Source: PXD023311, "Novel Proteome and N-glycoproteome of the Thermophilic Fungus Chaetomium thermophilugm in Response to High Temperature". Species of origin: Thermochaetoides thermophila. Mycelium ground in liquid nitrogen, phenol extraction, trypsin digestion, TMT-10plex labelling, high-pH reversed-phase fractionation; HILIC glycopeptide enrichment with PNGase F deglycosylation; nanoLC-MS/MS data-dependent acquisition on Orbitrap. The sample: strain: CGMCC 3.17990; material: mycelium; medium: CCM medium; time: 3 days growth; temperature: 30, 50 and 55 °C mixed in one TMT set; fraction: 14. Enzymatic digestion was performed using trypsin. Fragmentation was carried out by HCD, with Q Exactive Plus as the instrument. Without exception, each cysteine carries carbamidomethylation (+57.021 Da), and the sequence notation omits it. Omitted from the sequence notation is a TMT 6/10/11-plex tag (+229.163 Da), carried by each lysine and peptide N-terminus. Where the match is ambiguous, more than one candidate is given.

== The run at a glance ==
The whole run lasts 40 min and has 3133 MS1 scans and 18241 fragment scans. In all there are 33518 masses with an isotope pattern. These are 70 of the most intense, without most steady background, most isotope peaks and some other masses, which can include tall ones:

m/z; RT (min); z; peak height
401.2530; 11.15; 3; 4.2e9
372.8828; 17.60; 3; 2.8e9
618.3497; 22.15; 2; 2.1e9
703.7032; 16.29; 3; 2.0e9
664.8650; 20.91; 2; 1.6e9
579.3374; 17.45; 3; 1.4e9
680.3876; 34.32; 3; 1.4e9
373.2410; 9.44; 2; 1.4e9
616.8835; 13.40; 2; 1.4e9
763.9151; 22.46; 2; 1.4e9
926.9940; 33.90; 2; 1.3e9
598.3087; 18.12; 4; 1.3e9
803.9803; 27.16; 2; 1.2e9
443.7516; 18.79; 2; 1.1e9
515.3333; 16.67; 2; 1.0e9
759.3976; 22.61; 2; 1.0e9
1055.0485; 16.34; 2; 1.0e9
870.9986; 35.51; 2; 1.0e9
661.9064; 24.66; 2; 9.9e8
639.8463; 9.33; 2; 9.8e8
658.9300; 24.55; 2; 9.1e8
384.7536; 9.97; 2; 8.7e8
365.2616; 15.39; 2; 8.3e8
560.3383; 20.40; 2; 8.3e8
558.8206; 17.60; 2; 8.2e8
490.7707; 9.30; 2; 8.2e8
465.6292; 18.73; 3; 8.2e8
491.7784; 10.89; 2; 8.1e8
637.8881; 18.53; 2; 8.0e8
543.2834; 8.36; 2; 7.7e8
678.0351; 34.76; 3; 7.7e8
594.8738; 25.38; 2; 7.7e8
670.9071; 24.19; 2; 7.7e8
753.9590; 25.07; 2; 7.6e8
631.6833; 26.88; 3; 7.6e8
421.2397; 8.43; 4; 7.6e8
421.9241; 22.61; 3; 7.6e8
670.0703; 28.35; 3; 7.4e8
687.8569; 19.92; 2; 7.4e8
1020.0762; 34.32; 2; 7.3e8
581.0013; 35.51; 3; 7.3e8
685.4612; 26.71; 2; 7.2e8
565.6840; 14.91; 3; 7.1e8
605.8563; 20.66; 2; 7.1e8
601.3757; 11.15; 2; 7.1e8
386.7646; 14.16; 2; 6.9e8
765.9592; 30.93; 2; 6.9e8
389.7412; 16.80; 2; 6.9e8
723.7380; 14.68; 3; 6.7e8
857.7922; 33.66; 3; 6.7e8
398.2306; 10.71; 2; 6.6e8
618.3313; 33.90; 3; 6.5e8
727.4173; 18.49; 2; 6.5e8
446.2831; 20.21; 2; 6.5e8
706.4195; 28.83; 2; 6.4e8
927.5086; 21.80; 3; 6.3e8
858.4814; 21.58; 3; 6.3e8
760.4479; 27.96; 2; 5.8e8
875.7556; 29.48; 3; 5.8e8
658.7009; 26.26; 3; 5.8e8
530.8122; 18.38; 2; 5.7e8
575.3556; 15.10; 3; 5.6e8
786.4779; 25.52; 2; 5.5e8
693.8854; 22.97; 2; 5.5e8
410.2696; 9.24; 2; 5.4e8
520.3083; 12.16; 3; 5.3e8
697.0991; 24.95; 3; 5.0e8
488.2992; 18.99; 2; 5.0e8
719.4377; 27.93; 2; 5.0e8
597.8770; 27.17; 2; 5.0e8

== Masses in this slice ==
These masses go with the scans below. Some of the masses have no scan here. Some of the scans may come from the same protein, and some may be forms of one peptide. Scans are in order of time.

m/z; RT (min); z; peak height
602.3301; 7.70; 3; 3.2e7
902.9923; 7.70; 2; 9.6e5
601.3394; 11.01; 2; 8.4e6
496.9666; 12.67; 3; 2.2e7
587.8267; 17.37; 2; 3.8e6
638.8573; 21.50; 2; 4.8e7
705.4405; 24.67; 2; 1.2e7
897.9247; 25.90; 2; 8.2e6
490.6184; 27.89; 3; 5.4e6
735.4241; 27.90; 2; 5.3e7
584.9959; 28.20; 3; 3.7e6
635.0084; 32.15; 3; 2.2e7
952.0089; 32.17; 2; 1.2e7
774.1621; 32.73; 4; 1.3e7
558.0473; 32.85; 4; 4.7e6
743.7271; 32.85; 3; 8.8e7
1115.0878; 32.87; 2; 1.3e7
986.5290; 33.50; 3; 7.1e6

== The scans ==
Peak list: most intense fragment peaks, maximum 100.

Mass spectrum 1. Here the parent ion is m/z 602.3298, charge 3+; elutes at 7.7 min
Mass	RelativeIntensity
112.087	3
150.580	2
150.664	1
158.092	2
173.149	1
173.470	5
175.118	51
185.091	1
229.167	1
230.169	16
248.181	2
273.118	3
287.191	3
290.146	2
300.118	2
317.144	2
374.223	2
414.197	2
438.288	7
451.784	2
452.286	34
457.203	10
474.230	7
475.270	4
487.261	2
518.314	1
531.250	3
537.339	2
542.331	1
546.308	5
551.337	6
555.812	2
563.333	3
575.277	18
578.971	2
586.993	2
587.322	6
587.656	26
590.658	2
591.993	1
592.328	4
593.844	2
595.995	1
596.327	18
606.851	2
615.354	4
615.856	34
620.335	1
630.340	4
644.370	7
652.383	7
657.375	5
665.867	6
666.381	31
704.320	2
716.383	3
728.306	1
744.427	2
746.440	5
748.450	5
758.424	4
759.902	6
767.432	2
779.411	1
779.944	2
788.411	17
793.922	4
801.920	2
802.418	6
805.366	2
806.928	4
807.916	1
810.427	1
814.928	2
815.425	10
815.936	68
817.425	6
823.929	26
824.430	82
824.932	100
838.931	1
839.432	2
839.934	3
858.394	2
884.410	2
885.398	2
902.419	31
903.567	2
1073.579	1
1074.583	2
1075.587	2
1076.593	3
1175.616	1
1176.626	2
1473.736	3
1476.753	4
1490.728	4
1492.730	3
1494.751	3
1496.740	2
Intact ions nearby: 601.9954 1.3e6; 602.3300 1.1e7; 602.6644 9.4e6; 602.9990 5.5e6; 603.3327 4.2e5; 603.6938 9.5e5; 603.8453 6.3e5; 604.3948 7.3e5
Potential peptides:
#1 GSTAKPTETPSDR: 99%
Source protein: Bis(5'-adenosyl)-triphosphatase (CTHT_0032930, G0S5H0, Chaetomium thermophilum)
Peak assignments: 112.09 = Imm-R-NH3, 158.09 = y1-NH3, 175.12 = y1, 185.09 = int. PS, 230.17 = tag ion, 273.12 = y2-NH3, 287.19 = b1, 290.15 = y2, 300.12 = int. PSD, 374.22 = b2, 452.29 = b5^2, 457.20 = y4-NH3, 474.23 = y4, 475.27 = b3, 518.31 = a4, 542.33 = b7-H2O^2, 546.31 = b4, 551.34 = b7^2, 575.28 = y5, 596.33 = p-H2O^3, 606.85 = b8-H2O^2, 615.86 = b8^2, 630.34 = y9^2, 657.38 = b9-H2O^2, 665.87 = y10^2, 666.38 = b9^2, 704.32 = y6, 716.38 = y11^2, 758.42 = b11^2, 759.90 = y12^2, 805.37 = y7, 806.93 = b12-H2O^2, 815.94 = b12^2, 884.41 = y8-H2O, 885.40 = y8-NH3, 902.42 = y8, 903.57 = b5

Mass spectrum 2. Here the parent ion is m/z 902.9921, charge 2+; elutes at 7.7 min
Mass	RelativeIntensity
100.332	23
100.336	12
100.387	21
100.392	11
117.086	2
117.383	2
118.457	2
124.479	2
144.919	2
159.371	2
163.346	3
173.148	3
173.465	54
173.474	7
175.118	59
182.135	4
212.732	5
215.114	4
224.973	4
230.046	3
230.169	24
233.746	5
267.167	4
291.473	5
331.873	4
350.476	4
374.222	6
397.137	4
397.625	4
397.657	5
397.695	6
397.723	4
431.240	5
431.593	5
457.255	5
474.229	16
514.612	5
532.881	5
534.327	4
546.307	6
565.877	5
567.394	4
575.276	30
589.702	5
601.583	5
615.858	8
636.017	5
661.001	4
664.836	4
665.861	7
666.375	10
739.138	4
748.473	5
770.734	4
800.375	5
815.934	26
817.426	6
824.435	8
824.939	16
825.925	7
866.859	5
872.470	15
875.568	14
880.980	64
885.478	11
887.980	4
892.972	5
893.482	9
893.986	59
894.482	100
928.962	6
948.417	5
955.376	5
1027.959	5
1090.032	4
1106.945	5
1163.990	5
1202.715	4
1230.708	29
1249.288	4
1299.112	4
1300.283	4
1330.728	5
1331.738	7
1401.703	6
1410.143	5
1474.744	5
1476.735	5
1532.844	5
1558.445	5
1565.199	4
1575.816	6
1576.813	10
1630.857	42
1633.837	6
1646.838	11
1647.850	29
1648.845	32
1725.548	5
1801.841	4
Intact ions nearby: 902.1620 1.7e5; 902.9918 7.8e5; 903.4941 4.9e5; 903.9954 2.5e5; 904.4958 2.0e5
The same neutral mass as scan 1, at another charge and at about the same time. Shared peaks include that scan's b4, b8^2, b9^2, b12^2, y1, y4, y5 and y10^2.
Potential peptides:
#1 GSTAKPTETPSDR: 95%
Source protein: Bis(5'-adenosyl)-triphosphatase (CTHT_0032930, G0S5H0, Chaetomium thermophilum)
Peak assignments: 175.12 = y1, 230.17 = tag ion, 374.22 = b2, 457.26 = b3-H2O, 474.23 = y4, 546.31 = b4, 575.28 = y5, 615.86 = b8^2, 665.86 = y10^2, 666.38 = b9^2, 815.93 = b12^2, 893.99 = p-H2O^2, 894.48 = p-NH3^2, 1202.72 = a8, 1230.71 = b8, 1330.73 = y10, 1331.74 = b9, 1630.86 = b12

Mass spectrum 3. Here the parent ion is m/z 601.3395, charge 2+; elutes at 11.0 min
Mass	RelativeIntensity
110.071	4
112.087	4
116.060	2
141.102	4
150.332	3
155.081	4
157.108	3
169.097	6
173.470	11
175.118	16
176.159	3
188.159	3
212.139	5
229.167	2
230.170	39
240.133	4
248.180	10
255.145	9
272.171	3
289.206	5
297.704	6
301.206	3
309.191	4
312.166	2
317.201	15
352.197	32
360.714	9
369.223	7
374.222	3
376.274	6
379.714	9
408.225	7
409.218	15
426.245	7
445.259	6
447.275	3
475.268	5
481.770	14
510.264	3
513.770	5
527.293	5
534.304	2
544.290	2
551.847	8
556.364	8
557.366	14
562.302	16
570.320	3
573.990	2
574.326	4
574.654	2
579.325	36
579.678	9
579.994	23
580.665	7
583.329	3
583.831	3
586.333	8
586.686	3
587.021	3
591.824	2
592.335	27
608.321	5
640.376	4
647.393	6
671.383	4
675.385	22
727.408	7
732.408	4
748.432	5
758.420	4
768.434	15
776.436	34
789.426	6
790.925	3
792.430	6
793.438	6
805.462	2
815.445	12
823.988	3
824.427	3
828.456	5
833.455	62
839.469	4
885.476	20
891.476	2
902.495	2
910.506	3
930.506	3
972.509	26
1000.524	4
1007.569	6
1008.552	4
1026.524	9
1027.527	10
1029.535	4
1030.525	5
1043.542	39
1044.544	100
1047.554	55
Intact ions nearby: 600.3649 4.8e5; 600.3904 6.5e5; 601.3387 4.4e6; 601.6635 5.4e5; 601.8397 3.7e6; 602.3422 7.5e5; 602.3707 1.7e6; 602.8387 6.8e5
Potential peptides:
#1 SGTSLTGPPR: 99%
Source protein: Uncharacterized protein (CTHT_0052250, G0SDL9, Chaetomium thermophilum)
Peak assignments: 112.09 = Imm-R-NH3, 157.11 = y1-H2O, 175.12 = y1, 230.17 = tag ion, 255.15 = y2-NH3, 272.17 = y2, 289.21 = a1, 317.20 = b1, 352.20 = y3-NH3, 369.22 = y3, 374.22 = b2, 409.22 = y4-NH3, 426.25 = y4, 447.28 = a3, 475.27 = b3, 510.26 = y5-NH3, 527.29 = y5, 534.30 = a4, 544.29 = b4-H2O, 562.30 = b4, 592.34 = p-H2O^2, 640.38 = y6, 647.39 = a5, 675.39 = b5, 727.41 = y7, 758.42 = b6-H2O, 776.44 = b6, 805.46 = a7, 815.45 = b7-H2O, 828.46 = y8, 833.46 = b7, 885.48 = y9, 930.51 = b8

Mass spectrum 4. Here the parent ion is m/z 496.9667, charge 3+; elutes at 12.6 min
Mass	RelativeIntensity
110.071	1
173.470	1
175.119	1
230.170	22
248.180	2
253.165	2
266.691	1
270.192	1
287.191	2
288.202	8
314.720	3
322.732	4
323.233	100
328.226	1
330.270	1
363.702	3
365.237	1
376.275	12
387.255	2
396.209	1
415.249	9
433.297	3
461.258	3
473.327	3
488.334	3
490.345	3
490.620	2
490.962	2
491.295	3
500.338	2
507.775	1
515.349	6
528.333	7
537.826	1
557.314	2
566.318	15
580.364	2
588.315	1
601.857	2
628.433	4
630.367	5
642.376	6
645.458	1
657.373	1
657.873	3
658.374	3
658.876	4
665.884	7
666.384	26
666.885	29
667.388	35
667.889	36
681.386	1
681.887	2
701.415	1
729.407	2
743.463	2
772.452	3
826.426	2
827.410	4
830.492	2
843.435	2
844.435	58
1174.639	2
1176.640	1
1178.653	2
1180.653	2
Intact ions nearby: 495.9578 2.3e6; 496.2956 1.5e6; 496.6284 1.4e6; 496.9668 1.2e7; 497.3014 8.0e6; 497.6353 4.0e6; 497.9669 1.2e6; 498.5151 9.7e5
Potential peptides:
#1 GQLNSDLRK: 99%
Source protein: Tubulin beta chain (CTHT_0041050, G0SA54, Chaetomium thermophilum)
Peak assignments: 230.17 = tag ion, 266.69 = y2^2, 270.19 = int. LR, 287.19 = b1, 314.72 = y3-NH3^2, 323.23 = y3^2, 376.28 = y1, 387.26 = a2, 415.25 = b2, 490.96 = p-H2O^3, 491.30 = p-NH3^3, 500.34 = a3, 515.35 = y2-NH3, 528.33 = b3, 537.83 = y7^2, 557.31 = b8^2, 601.86 = y8^2, 628.43 = y3-NH3, 642.38 = b4, 645.46 = y3, 701.42 = a5, 729.41 = b5, 743.46 = y4-NH3, 826.43 = b6-H2O, 827.41 = b6-NH3, 830.49 = y5-NH3, 844.44 = b6

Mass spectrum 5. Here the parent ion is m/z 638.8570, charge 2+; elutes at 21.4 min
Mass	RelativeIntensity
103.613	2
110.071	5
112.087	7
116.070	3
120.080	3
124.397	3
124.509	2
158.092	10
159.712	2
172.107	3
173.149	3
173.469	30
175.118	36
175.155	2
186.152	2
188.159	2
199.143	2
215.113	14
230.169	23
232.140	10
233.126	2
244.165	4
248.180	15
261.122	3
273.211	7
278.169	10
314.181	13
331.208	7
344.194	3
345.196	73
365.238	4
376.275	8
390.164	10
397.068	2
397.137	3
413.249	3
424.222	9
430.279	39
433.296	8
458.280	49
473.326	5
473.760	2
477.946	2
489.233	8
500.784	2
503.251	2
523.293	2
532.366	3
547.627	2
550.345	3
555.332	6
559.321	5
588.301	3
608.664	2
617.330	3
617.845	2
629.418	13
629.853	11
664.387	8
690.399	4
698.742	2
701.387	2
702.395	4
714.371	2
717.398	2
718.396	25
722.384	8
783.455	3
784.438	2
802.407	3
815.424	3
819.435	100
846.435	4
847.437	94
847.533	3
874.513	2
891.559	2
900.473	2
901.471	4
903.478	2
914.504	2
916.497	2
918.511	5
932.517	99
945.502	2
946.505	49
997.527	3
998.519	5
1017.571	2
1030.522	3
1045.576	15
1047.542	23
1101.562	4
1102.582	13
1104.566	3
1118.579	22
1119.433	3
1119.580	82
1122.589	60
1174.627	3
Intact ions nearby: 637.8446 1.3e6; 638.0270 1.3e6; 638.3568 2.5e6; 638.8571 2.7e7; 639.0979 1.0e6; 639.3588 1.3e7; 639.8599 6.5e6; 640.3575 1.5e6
Potential peptides:
#1 DLPYEVVGR: 99%
Source protein: UDP-glucose 4-epimerase (CTHT_0037640, G0S804, Chaetomium thermophilum)
Peak assignments: 112.09 = Imm-R-NH3, 158.09 = y1-NH3, 175.12 = y1, 199.14 = int. VV, 215.11 = y2-NH3, 230.17 = tag ion, 232.14 = y2, 233.13 = int. PY-CO, 261.12 = int. PY, 314.18 = y3-NH3, 331.21 = y3, 345.20 = b1, 390.16 = int. PYE, 413.25 = y4-NH3, 430.28 = y4, 458.28 = b2, 489.23 = int. PYEV, 503.25 = int. LPYE, 555.33 = b3, 559.32 = y5, 588.30 = int. PYEVV, 629.85 = p-H2O^2, 690.40 = a4, 718.40 = b4, 722.38 = y6, 802.41 = y7-NH3, 819.44 = y7, 847.44 = b5, 914.50 = y8-H2O, 918.51 = a6, 932.52 = y8, 946.51 = b6, 1045.58 = b7

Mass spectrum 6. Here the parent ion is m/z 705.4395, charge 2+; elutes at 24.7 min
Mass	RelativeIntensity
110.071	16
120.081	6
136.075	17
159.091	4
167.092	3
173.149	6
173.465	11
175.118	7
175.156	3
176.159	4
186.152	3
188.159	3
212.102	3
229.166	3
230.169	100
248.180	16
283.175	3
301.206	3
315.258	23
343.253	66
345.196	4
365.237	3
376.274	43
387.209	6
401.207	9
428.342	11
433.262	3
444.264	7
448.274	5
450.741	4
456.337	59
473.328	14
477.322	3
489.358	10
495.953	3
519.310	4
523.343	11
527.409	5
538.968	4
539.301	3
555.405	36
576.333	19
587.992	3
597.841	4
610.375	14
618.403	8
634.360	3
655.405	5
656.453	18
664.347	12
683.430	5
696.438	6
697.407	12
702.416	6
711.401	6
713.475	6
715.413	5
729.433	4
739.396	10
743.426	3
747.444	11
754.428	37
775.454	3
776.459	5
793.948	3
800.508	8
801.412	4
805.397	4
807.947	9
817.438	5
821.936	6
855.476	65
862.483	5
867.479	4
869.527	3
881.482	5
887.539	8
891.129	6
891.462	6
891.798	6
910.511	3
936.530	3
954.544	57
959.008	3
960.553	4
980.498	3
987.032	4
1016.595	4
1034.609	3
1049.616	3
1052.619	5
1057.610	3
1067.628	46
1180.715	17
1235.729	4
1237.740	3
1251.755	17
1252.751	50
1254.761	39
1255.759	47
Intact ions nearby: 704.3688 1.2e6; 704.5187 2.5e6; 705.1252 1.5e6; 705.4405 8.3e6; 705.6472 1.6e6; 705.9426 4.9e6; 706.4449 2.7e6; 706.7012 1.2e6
Potential peptides:
#1 LIVTGSSFK: 99%
Source protein: Endodeoxyribonuclease-like protein (CTHT_0007060, G0RYK9, Chaetomium thermophilum)
Peak assignments: 120.08 = Imm-F, 230.17 = tag ion, 315.26 = a1, 343.25 = b1, 376.27 = y1, 428.34 = a2, 456.34 = b2, 523.34 = y2, 527.41 = a3, 555.41 = b3, 610.38 = y3, 656.45 = b4, 696.44 = p-H2O^2, 697.41 = y4, 713.48 = b5, 754.43 = y5, 800.51 = b6, 855.48 = y6, 869.53 = b7-H2O, 887.54 = b7, 936.53 = y7-H2O, 954.54 = y7, 1016.60 = b8-H2O, 1034.61 = b8, 1049.62 = y8-H2O, 1067.63 = y8
Probably co-isolated: VDYGHVVKEEFPGGVEELK (4+, m/z 705.39): 444.26 = b2, 489.36 = y2, 618.40 = y3, 664.35 = b4, 747.44 = y4, 801.41 = b5, 960.55 = y7, 1057.61 = y8

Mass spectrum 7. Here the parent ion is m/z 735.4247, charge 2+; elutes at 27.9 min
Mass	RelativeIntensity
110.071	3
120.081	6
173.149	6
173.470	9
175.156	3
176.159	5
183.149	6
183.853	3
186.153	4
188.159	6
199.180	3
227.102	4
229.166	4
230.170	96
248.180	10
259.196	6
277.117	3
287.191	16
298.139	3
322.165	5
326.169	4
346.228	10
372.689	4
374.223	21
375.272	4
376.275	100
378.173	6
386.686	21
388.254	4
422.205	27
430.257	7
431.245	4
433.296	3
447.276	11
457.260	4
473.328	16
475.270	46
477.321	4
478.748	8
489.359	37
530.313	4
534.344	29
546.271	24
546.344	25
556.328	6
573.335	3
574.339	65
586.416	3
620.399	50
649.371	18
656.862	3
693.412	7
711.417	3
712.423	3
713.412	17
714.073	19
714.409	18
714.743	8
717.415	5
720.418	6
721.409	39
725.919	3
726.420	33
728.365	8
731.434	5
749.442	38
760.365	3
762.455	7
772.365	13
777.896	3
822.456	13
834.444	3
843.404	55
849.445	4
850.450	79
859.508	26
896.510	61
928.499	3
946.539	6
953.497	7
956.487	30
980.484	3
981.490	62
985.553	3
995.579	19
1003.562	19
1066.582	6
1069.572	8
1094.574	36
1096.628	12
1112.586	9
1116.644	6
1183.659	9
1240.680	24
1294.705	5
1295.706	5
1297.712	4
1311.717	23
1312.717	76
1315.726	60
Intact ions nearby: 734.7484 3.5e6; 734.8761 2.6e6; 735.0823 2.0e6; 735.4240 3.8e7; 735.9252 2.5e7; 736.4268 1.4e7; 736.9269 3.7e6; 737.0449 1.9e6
Potential peptides:
#1 GSTVFEMIK: 99%
Source protein: UDP-glucose 4-epimerase (CTHT_0037640, G0S804, Chaetomium thermophilum)
Peak assignments: 120.08 = Imm-F, 230.17 = tag ion, 259.20 = a1, 277.12 = int. FE, 287.19 = b1, 346.23 = a2, 374.22 = b2, 376.28 = y1, 447.28 = a3, 457.26 = b3-H2O, 475.27 = b3, 489.36 = y2, 546.34 = a4, 556.33 = b4-H2O, 574.34 = b4, 620.40 = y3, 693.41 = a5, 721.41 = b5, 726.42 = p-H2O^2, 731.43 = y4-H2O, 749.44 = y4, 822.46 = a6, 850.45 = b6, 896.51 = y5, 953.50 = a7, 981.49 = b7, 995.58 = y6, 1066.58 = a8, 1094.57 = b8, 1096.63 = y7, 1183.66 = y8

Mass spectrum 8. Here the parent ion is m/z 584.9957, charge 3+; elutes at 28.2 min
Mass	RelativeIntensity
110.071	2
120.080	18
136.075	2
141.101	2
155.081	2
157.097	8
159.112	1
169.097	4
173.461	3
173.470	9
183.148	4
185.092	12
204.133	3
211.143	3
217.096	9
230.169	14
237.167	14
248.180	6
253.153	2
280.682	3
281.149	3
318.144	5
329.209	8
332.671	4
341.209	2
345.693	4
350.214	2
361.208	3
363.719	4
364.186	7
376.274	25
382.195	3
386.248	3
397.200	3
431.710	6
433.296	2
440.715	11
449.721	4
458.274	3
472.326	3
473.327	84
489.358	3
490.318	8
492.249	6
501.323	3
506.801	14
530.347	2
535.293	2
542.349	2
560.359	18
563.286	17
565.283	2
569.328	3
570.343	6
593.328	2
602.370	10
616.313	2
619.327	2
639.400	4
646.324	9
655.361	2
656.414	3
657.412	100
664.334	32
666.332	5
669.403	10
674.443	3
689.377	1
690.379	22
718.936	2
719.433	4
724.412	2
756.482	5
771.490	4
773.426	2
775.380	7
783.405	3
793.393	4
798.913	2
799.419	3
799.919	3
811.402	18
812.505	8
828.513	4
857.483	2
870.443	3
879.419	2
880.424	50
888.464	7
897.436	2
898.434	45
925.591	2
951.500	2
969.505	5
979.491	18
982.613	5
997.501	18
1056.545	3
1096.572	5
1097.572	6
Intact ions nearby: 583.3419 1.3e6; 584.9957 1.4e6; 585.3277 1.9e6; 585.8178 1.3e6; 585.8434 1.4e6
Potential peptides:
#1 MMATFSVVPSPK: 99%
Source protein: Tubulin beta chain (CTHT_0041050, G0SA54, Chaetomium thermophilum)
Peak assignments: 120.08 = Imm-F, 157.10 = int. PS-CO, 185.09 = int. PS, 230.17 = tag ion, 237.17 = y2^2, 280.68 = y3^2, 329.21 = y4^2, 361.21 = b1, 376.27 = y1, 473.33 = y2, 492.25 = b2, 535.29 = a3, 542.35 = y3-H2O, 560.36 = y3, 563.29 = b3, 639.40 = y4-H2O, 646.32 = b4-H2O, 657.41 = y4, 664.33 = b4, 756.48 = y5, 783.41 = a5, 793.39 = b5-H2O, 811.40 = b5, 870.44 = a6, 880.42 = b6-H2O, 898.43 = b6, 969.51 = a7, 979.49 = b7-H2O, 997.50 = b7, 1096.57 = b8, 1097.57 = b8 13C
Probably co-isolated: TAVTPLLGPLANK (3+, m/z 585.04): 490.32 = y2, 501.32 = b3, 602.37 = b4, 674.44 = y4, 771.49 = y5, 812.51 = b6, 828.51 = y6, 925.59 = b7, 982.61 = b8

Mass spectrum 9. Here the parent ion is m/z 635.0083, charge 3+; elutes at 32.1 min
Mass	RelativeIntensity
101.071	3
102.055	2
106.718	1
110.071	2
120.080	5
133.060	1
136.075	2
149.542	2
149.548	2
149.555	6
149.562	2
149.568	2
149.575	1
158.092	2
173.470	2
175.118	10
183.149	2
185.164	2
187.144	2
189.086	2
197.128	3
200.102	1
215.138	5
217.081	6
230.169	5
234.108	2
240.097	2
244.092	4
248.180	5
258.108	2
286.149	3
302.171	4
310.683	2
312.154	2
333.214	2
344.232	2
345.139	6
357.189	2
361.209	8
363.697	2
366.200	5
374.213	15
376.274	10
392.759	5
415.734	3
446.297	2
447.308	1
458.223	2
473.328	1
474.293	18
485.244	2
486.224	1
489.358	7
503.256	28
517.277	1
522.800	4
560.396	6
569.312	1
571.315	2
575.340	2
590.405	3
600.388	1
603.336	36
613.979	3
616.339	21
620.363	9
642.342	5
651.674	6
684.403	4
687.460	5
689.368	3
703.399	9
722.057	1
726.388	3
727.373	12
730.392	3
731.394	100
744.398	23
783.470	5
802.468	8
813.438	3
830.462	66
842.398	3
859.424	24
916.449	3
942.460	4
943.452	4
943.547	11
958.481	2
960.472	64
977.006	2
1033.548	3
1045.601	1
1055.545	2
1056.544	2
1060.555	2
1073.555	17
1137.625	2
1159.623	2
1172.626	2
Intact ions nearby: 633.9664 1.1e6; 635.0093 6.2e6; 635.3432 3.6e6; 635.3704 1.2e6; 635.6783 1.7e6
Potential peptides:
#1 MIEQVITDQIEAQR: 99%
Source protein: UDP-glucose 4-epimerase (CTHT_0037640, G0S804, Chaetomium thermophilum)
Peak assignments: 101.07 = Imm-Q, 102.06 = Imm-E, 158.09 = y1-NH3, 175.12 = y1, 187.14 = int. IT-CO, 189.09 = int. TD-CO, 197.13 = int. IT-H2O, 200.10 = int. AQ, 215.14 = int. IT, 217.08 = int. TD, 230.17 = tag ion, 240.10 = int. EQ-H2O, 244.09 = int. DQ, 258.11 = int. EQ, 286.15 = y2-NH3, 333.21 = a1, 345.14 = int. TDQ, 357.19 = y3-NH3, 361.21 = b1, 363.70 = y6-H2O^2, 374.21 = y3, 446.30 = a2, 458.22 = int. ITDQ, 474.29 = b2, 485.24 = y4-H2O, 503.26 = y4, 575.34 = a3, 603.34 = b3, 616.34 = y5, 703.40 = a4, 726.39 = y6-H2O, 727.37 = y6-NH3, 731.39 = b4, 744.40 = y6, 802.47 = a5, 813.44 = b5-NH3, 830.46 = b5, 842.40 = y7-NH3, 859.42 = y7, 942.46 = y8-H2O, 943.45 = y8-NH3, 943.55 = b6, 960.47 = y8, 1055.55 = y9-H2O, 1056.54 = y9-H2O 13C, 1073.56 = y9, 1159.62 = b8, 1172.63 = y10
Probably co-isolated: HFGLVPADAPPVAFDTLAIK (4+, m/z 635.12): 376.27 = y1, 489.36 = y2, 560.40 = y3, 571.32 = b3, 684.40 = b4, 783.47 = b5, 1137.63 = b9

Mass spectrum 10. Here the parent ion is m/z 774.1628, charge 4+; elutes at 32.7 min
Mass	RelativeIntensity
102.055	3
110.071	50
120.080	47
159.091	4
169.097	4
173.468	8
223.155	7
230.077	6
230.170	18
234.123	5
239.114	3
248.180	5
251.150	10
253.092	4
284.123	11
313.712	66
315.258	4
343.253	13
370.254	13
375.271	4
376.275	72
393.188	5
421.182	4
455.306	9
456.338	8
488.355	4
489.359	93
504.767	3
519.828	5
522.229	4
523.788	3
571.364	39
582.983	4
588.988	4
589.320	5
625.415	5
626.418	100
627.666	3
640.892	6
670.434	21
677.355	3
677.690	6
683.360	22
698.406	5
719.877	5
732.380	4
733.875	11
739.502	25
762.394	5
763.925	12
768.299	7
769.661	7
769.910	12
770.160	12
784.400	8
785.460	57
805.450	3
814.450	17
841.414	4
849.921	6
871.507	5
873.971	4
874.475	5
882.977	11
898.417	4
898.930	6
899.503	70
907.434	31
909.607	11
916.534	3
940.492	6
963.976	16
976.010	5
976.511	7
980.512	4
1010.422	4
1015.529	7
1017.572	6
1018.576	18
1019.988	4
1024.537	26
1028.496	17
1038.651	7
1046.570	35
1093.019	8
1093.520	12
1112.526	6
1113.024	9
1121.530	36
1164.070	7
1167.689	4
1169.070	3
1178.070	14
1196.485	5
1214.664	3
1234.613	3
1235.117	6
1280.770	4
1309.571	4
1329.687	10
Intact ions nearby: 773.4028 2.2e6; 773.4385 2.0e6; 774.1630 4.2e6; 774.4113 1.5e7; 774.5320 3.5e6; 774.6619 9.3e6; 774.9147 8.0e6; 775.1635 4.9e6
Potential peptides:
#1 ILDVDNFPADHTMDLEEGLIHLK: 99%
Source protein: DUF833 domain-containing protein (CTHT_0044750, G0S968, Chaetomium thermophilum)
Peak assignments: 102.06 = Imm-E, 110.07 = Imm-H, 120.08 = Imm-F, 169.10 = int. PA, 223.16 = int. IH-CO, 230.08 = int. DN, 230.17 = tag ion, 239.11 = int. HT, 251.15 = int. IH, 253.09 = int. DH, 284.12 = int. PAD, 313.71 = y3^2, 315.26 = a1, 343.25 = b1, 370.25 = y4^2, 376.28 = y1, 421.18 = int. PADH, 455.31 = y6^2, 456.34 = b2, 489.36 = y2, 519.83 = y7^2, 522.23 = int. PADHT, 571.36 = b3, 588.99 = y13^3, 589.32 = y13^3 13C, 626.42 = y3, 640.89 = y9^2, 670.43 = b4, 683.36 = y16^3, 698.41 = y10^2, 732.38 = y17^3, 733.88 = b11^2, 739.50 = y4, 763.93 = y11^2, 769.66 = p-H2O^4, 769.91 = p-NH3^4, 770.16 = p-NH3^4 13C, 784.40 = b12^2, 785.46 = b5, 805.45 = y12-H2O^2, 814.45 = y12^2, 841.41 = b13-NH3^2, 849.92 = b13^2, 871.51 = a6, 873.97 = y13-H2O^2, 874.48 = y13-H2O^2 13C, 882.98 = y13^2, 899.50 = b6, 907.43 = b14^2, 909.61 = y6, 940.49 = y14^2, 963.98 = b15^2, 976.01 = y15^2, 976.51 = y15^2 13C, 1015.53 = y16-H2O^2, 1018.58 = a7, 1019.99 = b16-NH3^2, 1024.54 = y16^2, 1028.50 = b16^2, 1038.65 = y7, 1046.57 = b7, 1093.02 = b17^2, 1093.52 = b17^2 13C, 1112.53 = b18-H2O^2, 1113.02 = b18-NH3^2, 1121.53 = b18^2, 1167.69 = y8, 1169.07 = b19-H2O^2, 1178.07 = b19^2, 1214.66 = b9, 1234.61 = b20^2, 1235.12 = b20^2 13C, 1280.77 = y9, 1329.69 = b10

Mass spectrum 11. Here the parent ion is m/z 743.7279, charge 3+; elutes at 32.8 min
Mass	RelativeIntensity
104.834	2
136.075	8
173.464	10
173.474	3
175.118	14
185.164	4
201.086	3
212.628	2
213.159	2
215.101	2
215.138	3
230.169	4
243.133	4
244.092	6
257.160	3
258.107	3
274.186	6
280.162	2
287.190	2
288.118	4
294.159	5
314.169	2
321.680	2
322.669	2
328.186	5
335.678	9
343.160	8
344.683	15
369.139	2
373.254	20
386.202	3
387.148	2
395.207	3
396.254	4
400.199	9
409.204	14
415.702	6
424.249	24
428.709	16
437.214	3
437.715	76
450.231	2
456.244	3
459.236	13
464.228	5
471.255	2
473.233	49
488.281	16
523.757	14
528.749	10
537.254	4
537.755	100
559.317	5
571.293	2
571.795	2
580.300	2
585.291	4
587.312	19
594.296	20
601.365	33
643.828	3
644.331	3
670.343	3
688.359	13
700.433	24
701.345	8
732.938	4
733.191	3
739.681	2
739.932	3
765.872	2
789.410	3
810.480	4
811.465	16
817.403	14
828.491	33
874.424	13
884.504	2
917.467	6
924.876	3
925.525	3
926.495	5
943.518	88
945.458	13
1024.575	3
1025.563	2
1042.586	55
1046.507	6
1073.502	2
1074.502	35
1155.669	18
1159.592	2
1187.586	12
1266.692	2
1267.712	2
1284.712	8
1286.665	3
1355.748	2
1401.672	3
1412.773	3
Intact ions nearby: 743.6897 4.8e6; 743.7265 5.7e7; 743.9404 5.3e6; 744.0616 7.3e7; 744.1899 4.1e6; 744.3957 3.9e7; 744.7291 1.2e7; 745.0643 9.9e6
Potential peptides:
#1 GHYTEGAELVDQVLDVVR: 99%
Source protein: Tubulin beta chain (CTHT_0041050, G0SA54, Chaetomium thermophilum)
Peak assignments: 136.08 = Imm-Y, 175.12 = y1, 185.16 = int. LV-CO, 201.09 = int. AE, 212.63 = b2^2, 213.16 = int. LV, 215.10 = int. VD, 215.14 = int. EL-CO, 230.17 = tag ion, 243.13 = int. EL, 244.09 = int. DQ, 257.16 = y2-NH3, 258.11 = int. EGA, 274.19 = y2, 287.19 = b1, 288.12 = int. TEG, 294.16 = b3^2, 314.17 = int. AEL, 328.19 = int. LVD, 335.68 = b4-H2O^2, 343.16 = int. VDQ, 344.68 = b4^2, 373.25 = y3, 387.15 = int. EGAE, 396.25 = a2, 400.20 = b5-H2O^2, 409.20 = b5^2, 424.25 = b2, 428.71 = b6-H2O^2, 437.72 = b6^2, 456.24 = int. LVDQ, 464.23 = b7-H2O^2, 471.26 = y4-NH3, 473.23 = b7^2, 488.28 = y4, 528.75 = b8-H2O^2, 537.76 = b8^2, 559.32 = a3, 585.29 = b9-H2O^2, 587.31 = b3, 594.30 = b9^2, 601.37 = y5, 643.83 = b10^2, 644.33 = b10^2 13C, 670.34 = b4-H2O, 688.36 = b4, 700.43 = y6, 701.35 = b11^2, 789.41 = a5, 810.48 = y7-H2O, 811.47 = y7-NH3, 817.40 = b5, 828.49 = y7, 874.42 = b6, 917.47 = a7, 926.50 = y8-NH3, 943.52 = y8, 945.46 = b7, 1024.58 = y9-H2O, 1025.56 = y9-NH3, 1042.59 = y9, 1046.51 = a8, 1074.50 = b8, 1155.67 = y10, 1159.59 = a9, 1187.59 = b9, 1266.69 = y11-H2O, 1284.71 = y11, 1286.67 = b10, 1355.75 = y12, 1401.67 = b11, 1412.77 = y13

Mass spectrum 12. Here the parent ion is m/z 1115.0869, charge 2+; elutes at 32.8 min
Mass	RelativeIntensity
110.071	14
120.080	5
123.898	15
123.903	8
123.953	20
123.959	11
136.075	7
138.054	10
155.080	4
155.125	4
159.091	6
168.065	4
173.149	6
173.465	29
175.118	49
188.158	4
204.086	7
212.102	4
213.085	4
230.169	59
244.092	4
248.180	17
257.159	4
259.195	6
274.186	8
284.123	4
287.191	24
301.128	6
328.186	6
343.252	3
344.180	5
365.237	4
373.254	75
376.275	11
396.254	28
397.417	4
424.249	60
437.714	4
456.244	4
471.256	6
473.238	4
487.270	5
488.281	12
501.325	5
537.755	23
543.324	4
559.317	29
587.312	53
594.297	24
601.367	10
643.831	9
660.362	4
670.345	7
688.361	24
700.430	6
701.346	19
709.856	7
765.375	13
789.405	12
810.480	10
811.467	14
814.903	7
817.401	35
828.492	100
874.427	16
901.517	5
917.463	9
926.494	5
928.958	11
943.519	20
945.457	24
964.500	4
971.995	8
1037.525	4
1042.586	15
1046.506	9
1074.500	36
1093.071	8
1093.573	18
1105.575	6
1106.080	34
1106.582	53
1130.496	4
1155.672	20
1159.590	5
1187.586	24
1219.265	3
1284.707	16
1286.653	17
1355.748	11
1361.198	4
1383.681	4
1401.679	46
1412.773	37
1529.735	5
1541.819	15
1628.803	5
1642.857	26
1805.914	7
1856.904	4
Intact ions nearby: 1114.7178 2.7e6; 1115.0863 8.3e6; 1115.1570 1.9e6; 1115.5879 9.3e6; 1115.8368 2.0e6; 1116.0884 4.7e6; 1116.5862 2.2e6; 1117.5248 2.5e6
Same neutral mass as scan 11, in a different charge state and at about the same time. Recurring here: scan 11's y6, y7, y8, y9, y10, y11, y12 and y13.
Potential peptides:
#1 GHYTEGAELVDQVLDVVR: 99%
Source protein: Tubulin beta chain (CTHT_0041050, G0SA54, Chaetomium thermophilum)
Peak assignments: 110.07 = Imm-H, 136.08 = Imm-Y, 175.12 = y1, 230.17 = tag ion, 244.09 = int. DQ, 257.16 = y2-NH3, 259.20 = a1, 274.19 = y2, 287.19 = b1, 301.13 = int. HY, 328.19 = int. LVD, 373.25 = y3, 396.25 = a2, 424.25 = b2, 456.24 = int. LVDQ, 471.26 = y4-NH3, 488.28 = y4, 559.32 = a3, 587.31 = b3, 594.30 = b9^2, 601.37 = y5, 643.83 = b10^2, 660.36 = a4, 670.35 = b4-H2O, 688.36 = b4, 700.43 = y6, 701.35 = b11^2, 765.38 = b12^2, 789.41 = a5, 810.48 = y7-H2O, 811.47 = y7-NH3, 814.90 = b13^2, 817.40 = b5, 828.49 = y7, 874.43 = b6, 917.46 = a7, 926.49 = y8-NH3, 928.96 = b15^2, 943.52 = y8, 945.46 = b7, 972.00 = y17^2, 1042.59 = y9, 1046.51 = a8, 1074.50 = b8, 1106.08 = p-H2O^2, 1106.58 = p-NH3^2, 1155.67 = y10, 1159.59 = a9, 1187.59 = b9, 1284.71 = y11, 1286.65 = b10, 1355.75 = y12, 1383.68 = b11-H2O, 1401.68 = b11, 1412.77 = y13, 1529.74 = b12, 1541.82 = y14, 1628.80 = b13, 1642.86 = y15, 1805.91 = y16, 1856.90 = b15

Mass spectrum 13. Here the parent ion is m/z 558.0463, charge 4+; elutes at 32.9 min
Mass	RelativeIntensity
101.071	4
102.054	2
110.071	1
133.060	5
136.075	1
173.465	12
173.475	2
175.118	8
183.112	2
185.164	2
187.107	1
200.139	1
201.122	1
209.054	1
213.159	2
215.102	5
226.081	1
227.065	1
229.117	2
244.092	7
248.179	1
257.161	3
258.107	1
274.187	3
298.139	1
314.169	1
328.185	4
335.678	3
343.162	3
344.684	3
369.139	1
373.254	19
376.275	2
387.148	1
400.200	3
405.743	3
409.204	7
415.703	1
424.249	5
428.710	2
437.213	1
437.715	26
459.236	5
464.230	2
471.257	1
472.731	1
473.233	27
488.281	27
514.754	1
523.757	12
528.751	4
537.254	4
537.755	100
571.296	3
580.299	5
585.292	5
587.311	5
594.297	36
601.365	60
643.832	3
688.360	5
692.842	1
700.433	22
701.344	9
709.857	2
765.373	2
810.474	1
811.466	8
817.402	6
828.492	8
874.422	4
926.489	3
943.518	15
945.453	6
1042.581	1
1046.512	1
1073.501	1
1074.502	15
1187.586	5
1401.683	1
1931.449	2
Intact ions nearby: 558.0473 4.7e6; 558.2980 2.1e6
Same neutral mass as scan 12, at another charge and at about the same time. Shared peaks include scan 12's y2, y3, y4, y5, y6, y7, y8 and y9.
Potential peptides:
#1 GHYTEGAELVDQVLDVVR: 99%
Source protein: Tubulin beta chain (CTHT_0041050, G0SA54, Chaetomium thermophilum)
Peak assignments: 101.07 = Imm-Q, 102.05 = Imm-E, 110.07 = Imm-H, 136.08 = Imm-Y, 175.12 = y1, 185.16 = int. LV-CO, 187.11 = int. VD-CO, 201.12 = int. LD-CO, 213.16 = int. LV, 215.10 = int. VD, 229.12 = int. LD, 244.09 = int. DQ, 257.16 = y2-NH3, 258.11 = int. EGA, 274.19 = y2, 314.17 = int. AEL, 328.19 = int. LVD, 335.68 = b4-H2O^2, 343.16 = int. VDQ, 344.68 = b4^2, 373.25 = y3, 387.15 = int. EGAE, 400.20 = b5-H2O^2, 405.74 = y7-H2O^2, 409.20 = b5^2, 424.25 = b2, 428.71 = b6-H2O^2, 437.72 = b6^2, 464.23 = b7-H2O^2, 471.26 = y4-NH3, 473.23 = b7^2, 488.28 = y4, 528.75 = b8-H2O^2, 537.76 = b8^2, 585.29 = b9-H2O^2, 587.31 = b3, 594.30 = b9^2, 601.37 = y5, 643.83 = b10^2, 688.36 = b4, 700.43 = y6, 701.34 = b11^2, 765.37 = b12^2, 810.47 = y7-H2O, 811.47 = y7-NH3, 817.40 = b5, 828.49 = y7, 874.42 = b6, 926.49 = y8-NH3, 943.52 = y8, 945.45 = b7, 1042.58 = y9, 1046.51 = a8, 1074.50 = b8, 1187.59 = b9, 1401.68 = b11

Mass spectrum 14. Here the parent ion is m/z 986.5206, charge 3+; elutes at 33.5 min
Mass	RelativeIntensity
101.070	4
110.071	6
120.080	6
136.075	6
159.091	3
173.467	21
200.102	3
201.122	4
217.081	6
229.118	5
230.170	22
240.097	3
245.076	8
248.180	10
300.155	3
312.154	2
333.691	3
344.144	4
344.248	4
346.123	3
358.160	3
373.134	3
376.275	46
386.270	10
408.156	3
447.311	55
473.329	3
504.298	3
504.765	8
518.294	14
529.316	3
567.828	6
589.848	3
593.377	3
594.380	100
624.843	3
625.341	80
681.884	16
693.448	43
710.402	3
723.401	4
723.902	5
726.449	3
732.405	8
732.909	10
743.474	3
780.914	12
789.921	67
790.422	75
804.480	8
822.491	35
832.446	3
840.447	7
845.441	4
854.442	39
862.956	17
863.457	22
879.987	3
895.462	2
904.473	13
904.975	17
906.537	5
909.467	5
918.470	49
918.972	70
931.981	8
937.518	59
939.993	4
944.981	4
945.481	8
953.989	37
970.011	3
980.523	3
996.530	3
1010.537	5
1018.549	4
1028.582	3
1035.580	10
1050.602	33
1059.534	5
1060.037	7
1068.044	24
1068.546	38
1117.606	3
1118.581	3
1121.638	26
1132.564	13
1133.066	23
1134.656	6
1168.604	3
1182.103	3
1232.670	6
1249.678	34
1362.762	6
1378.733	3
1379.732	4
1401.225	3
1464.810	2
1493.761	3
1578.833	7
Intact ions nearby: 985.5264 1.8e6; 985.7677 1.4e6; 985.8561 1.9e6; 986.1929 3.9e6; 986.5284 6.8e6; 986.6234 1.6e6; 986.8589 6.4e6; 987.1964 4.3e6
Potential peptides:
#1 RPLFYEVDITDEQ[+0.9840]ALDEVFAK: 55%
#2 RPLFYEVDITDEQALDEVFAK via the M+1 peak: 35%
The extra dalton could be deamidation or an isotope peak.
Source protein: UDP-glucose 4-epimerase (CTHT_0037640, G0S804, Chaetomium thermophilum)
Peak assignments (best match): 120.08 = Imm-F, 136.08 = Imm-Y, 201.12 = int. EV-CO, 217.08 = int. TD, 229.12 = int. EV, 230.17 = tag ion, 245.08 = int. DE, 300.16 = int. ALD, 344.14 = int. EVD, 346.12 = int. TDE, 358.16 = int. LDE, 376.28 = y1, 386.27 = b1, 447.31 = y2, 518.29 = b6^2, 567.83 = b7^2, 594.38 = y3, 625.34 = b8^2, 681.88 = b9^2, 693.45 = y4, 723.40 = b10-H2O^2, 723.90 = b10-H2O^2 13C, 726.45 = b4-NH3, 732.41 = b10^2, 732.91 = b10^2 13C, 743.47 = b4, 780.91 = b11-H2O^2, 789.92 = b11^2, 790.42 = b11^2 13C, 804.48 = y5-H2O, 822.49 = y5, 845.44 = b12-H2O^2, 854.44 = b12^2, 906.54 = b5, 937.52 = y6, 945.48 = b14-H2O^2, 980.52 = p-H2O^3, 1018.55 = b6-NH3, 1035.58 = b6, 1050.60 = y7, 1059.53 = b16-H2O^2, 1060.04 = b16-H2O^2 13C, 1068.55 = b16^2, 1121.64 = y8, 1133.07 = b17^2, 1134.66 = b7, 1249.68 = b8, 1362.76 = b9, 1379.73 = y10, 1578.83 = b11

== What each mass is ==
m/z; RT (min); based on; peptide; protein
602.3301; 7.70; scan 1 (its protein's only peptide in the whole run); GSTAKPTETPSDR; Bis(5'-adenosyl)-triphosphatase (G0S5H0) (rests on one peptide)
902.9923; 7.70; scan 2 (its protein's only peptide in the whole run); GSTAKPTETPSDR; Bis(5'-adenosyl)-triphosphatase (G0S5H0) (rests on one peptide)
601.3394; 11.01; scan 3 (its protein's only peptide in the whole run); SGTSLTGPPR; Uncharacterized protein (G0SDL9) (rests on one peptide)
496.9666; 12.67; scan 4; GQLNSDLRK; Tubulin beta chain (G0SA54)
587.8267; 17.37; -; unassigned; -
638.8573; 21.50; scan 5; DLPYEVVGR; UDP-glucose 4-epimerase (G0S804)
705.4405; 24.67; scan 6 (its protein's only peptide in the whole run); LIVTGSSFK; Endodeoxyribonuclease-like protein (G0RYK9) (rests on one peptide)
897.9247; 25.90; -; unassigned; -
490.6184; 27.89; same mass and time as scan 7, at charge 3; GSTVFEMIK; UDP-glucose 4-epimerase (G0S804)
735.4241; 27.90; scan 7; GSTVFEMIK; UDP-glucose 4-epimerase (G0S804)
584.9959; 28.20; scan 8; MMATFSVVPSPK; Tubulin beta chain (G0SA54)
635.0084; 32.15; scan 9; MIEQVITDQIEAQR; UDP-glucose 4-epimerase (G0S804)
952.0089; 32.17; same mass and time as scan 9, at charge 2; MIEQVITDQIEAQR; UDP-glucose 4-epimerase (G0S804)
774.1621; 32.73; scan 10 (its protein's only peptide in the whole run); ILDVDNFPADHTMDLEEGLIHLK; DUF833 domain-containing protein (G0S968) (rests on one peptide)
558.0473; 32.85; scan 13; GHYTEGAELVDQVLDVVR; Tubulin beta chain (G0SA54)
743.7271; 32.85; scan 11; GHYTEGAELVDQVLDVVR; Tubulin beta chain (G0SA54)
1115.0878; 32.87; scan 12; GHYTEGAELVDQVLDVVR; Tubulin beta chain (G0SA54)
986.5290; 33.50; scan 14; RPLFYEVDITDEQ[+0.9840]ALDEVFAK (uncertain); UDP-glucose 4-epimerase (G0S804)

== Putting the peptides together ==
- Scans 4, 8, 11, 12 and 13: 3 peptides of Tubulin beta chain (CTHT_0041050, G0SA54, Chaetomium thermophilum). These scans cover residues 104-121, 163-174 and 244-252 of its 447 residues.
- Scans 5, 7, 9 and 14: 4 peptides of UDP-glucose 4-epimerase (CTHT_0037640, G0S804, Chaetomium thermophilum). These scans cover residues 56-76, 164-177, 287-295 and 304-312 of its 375 residues.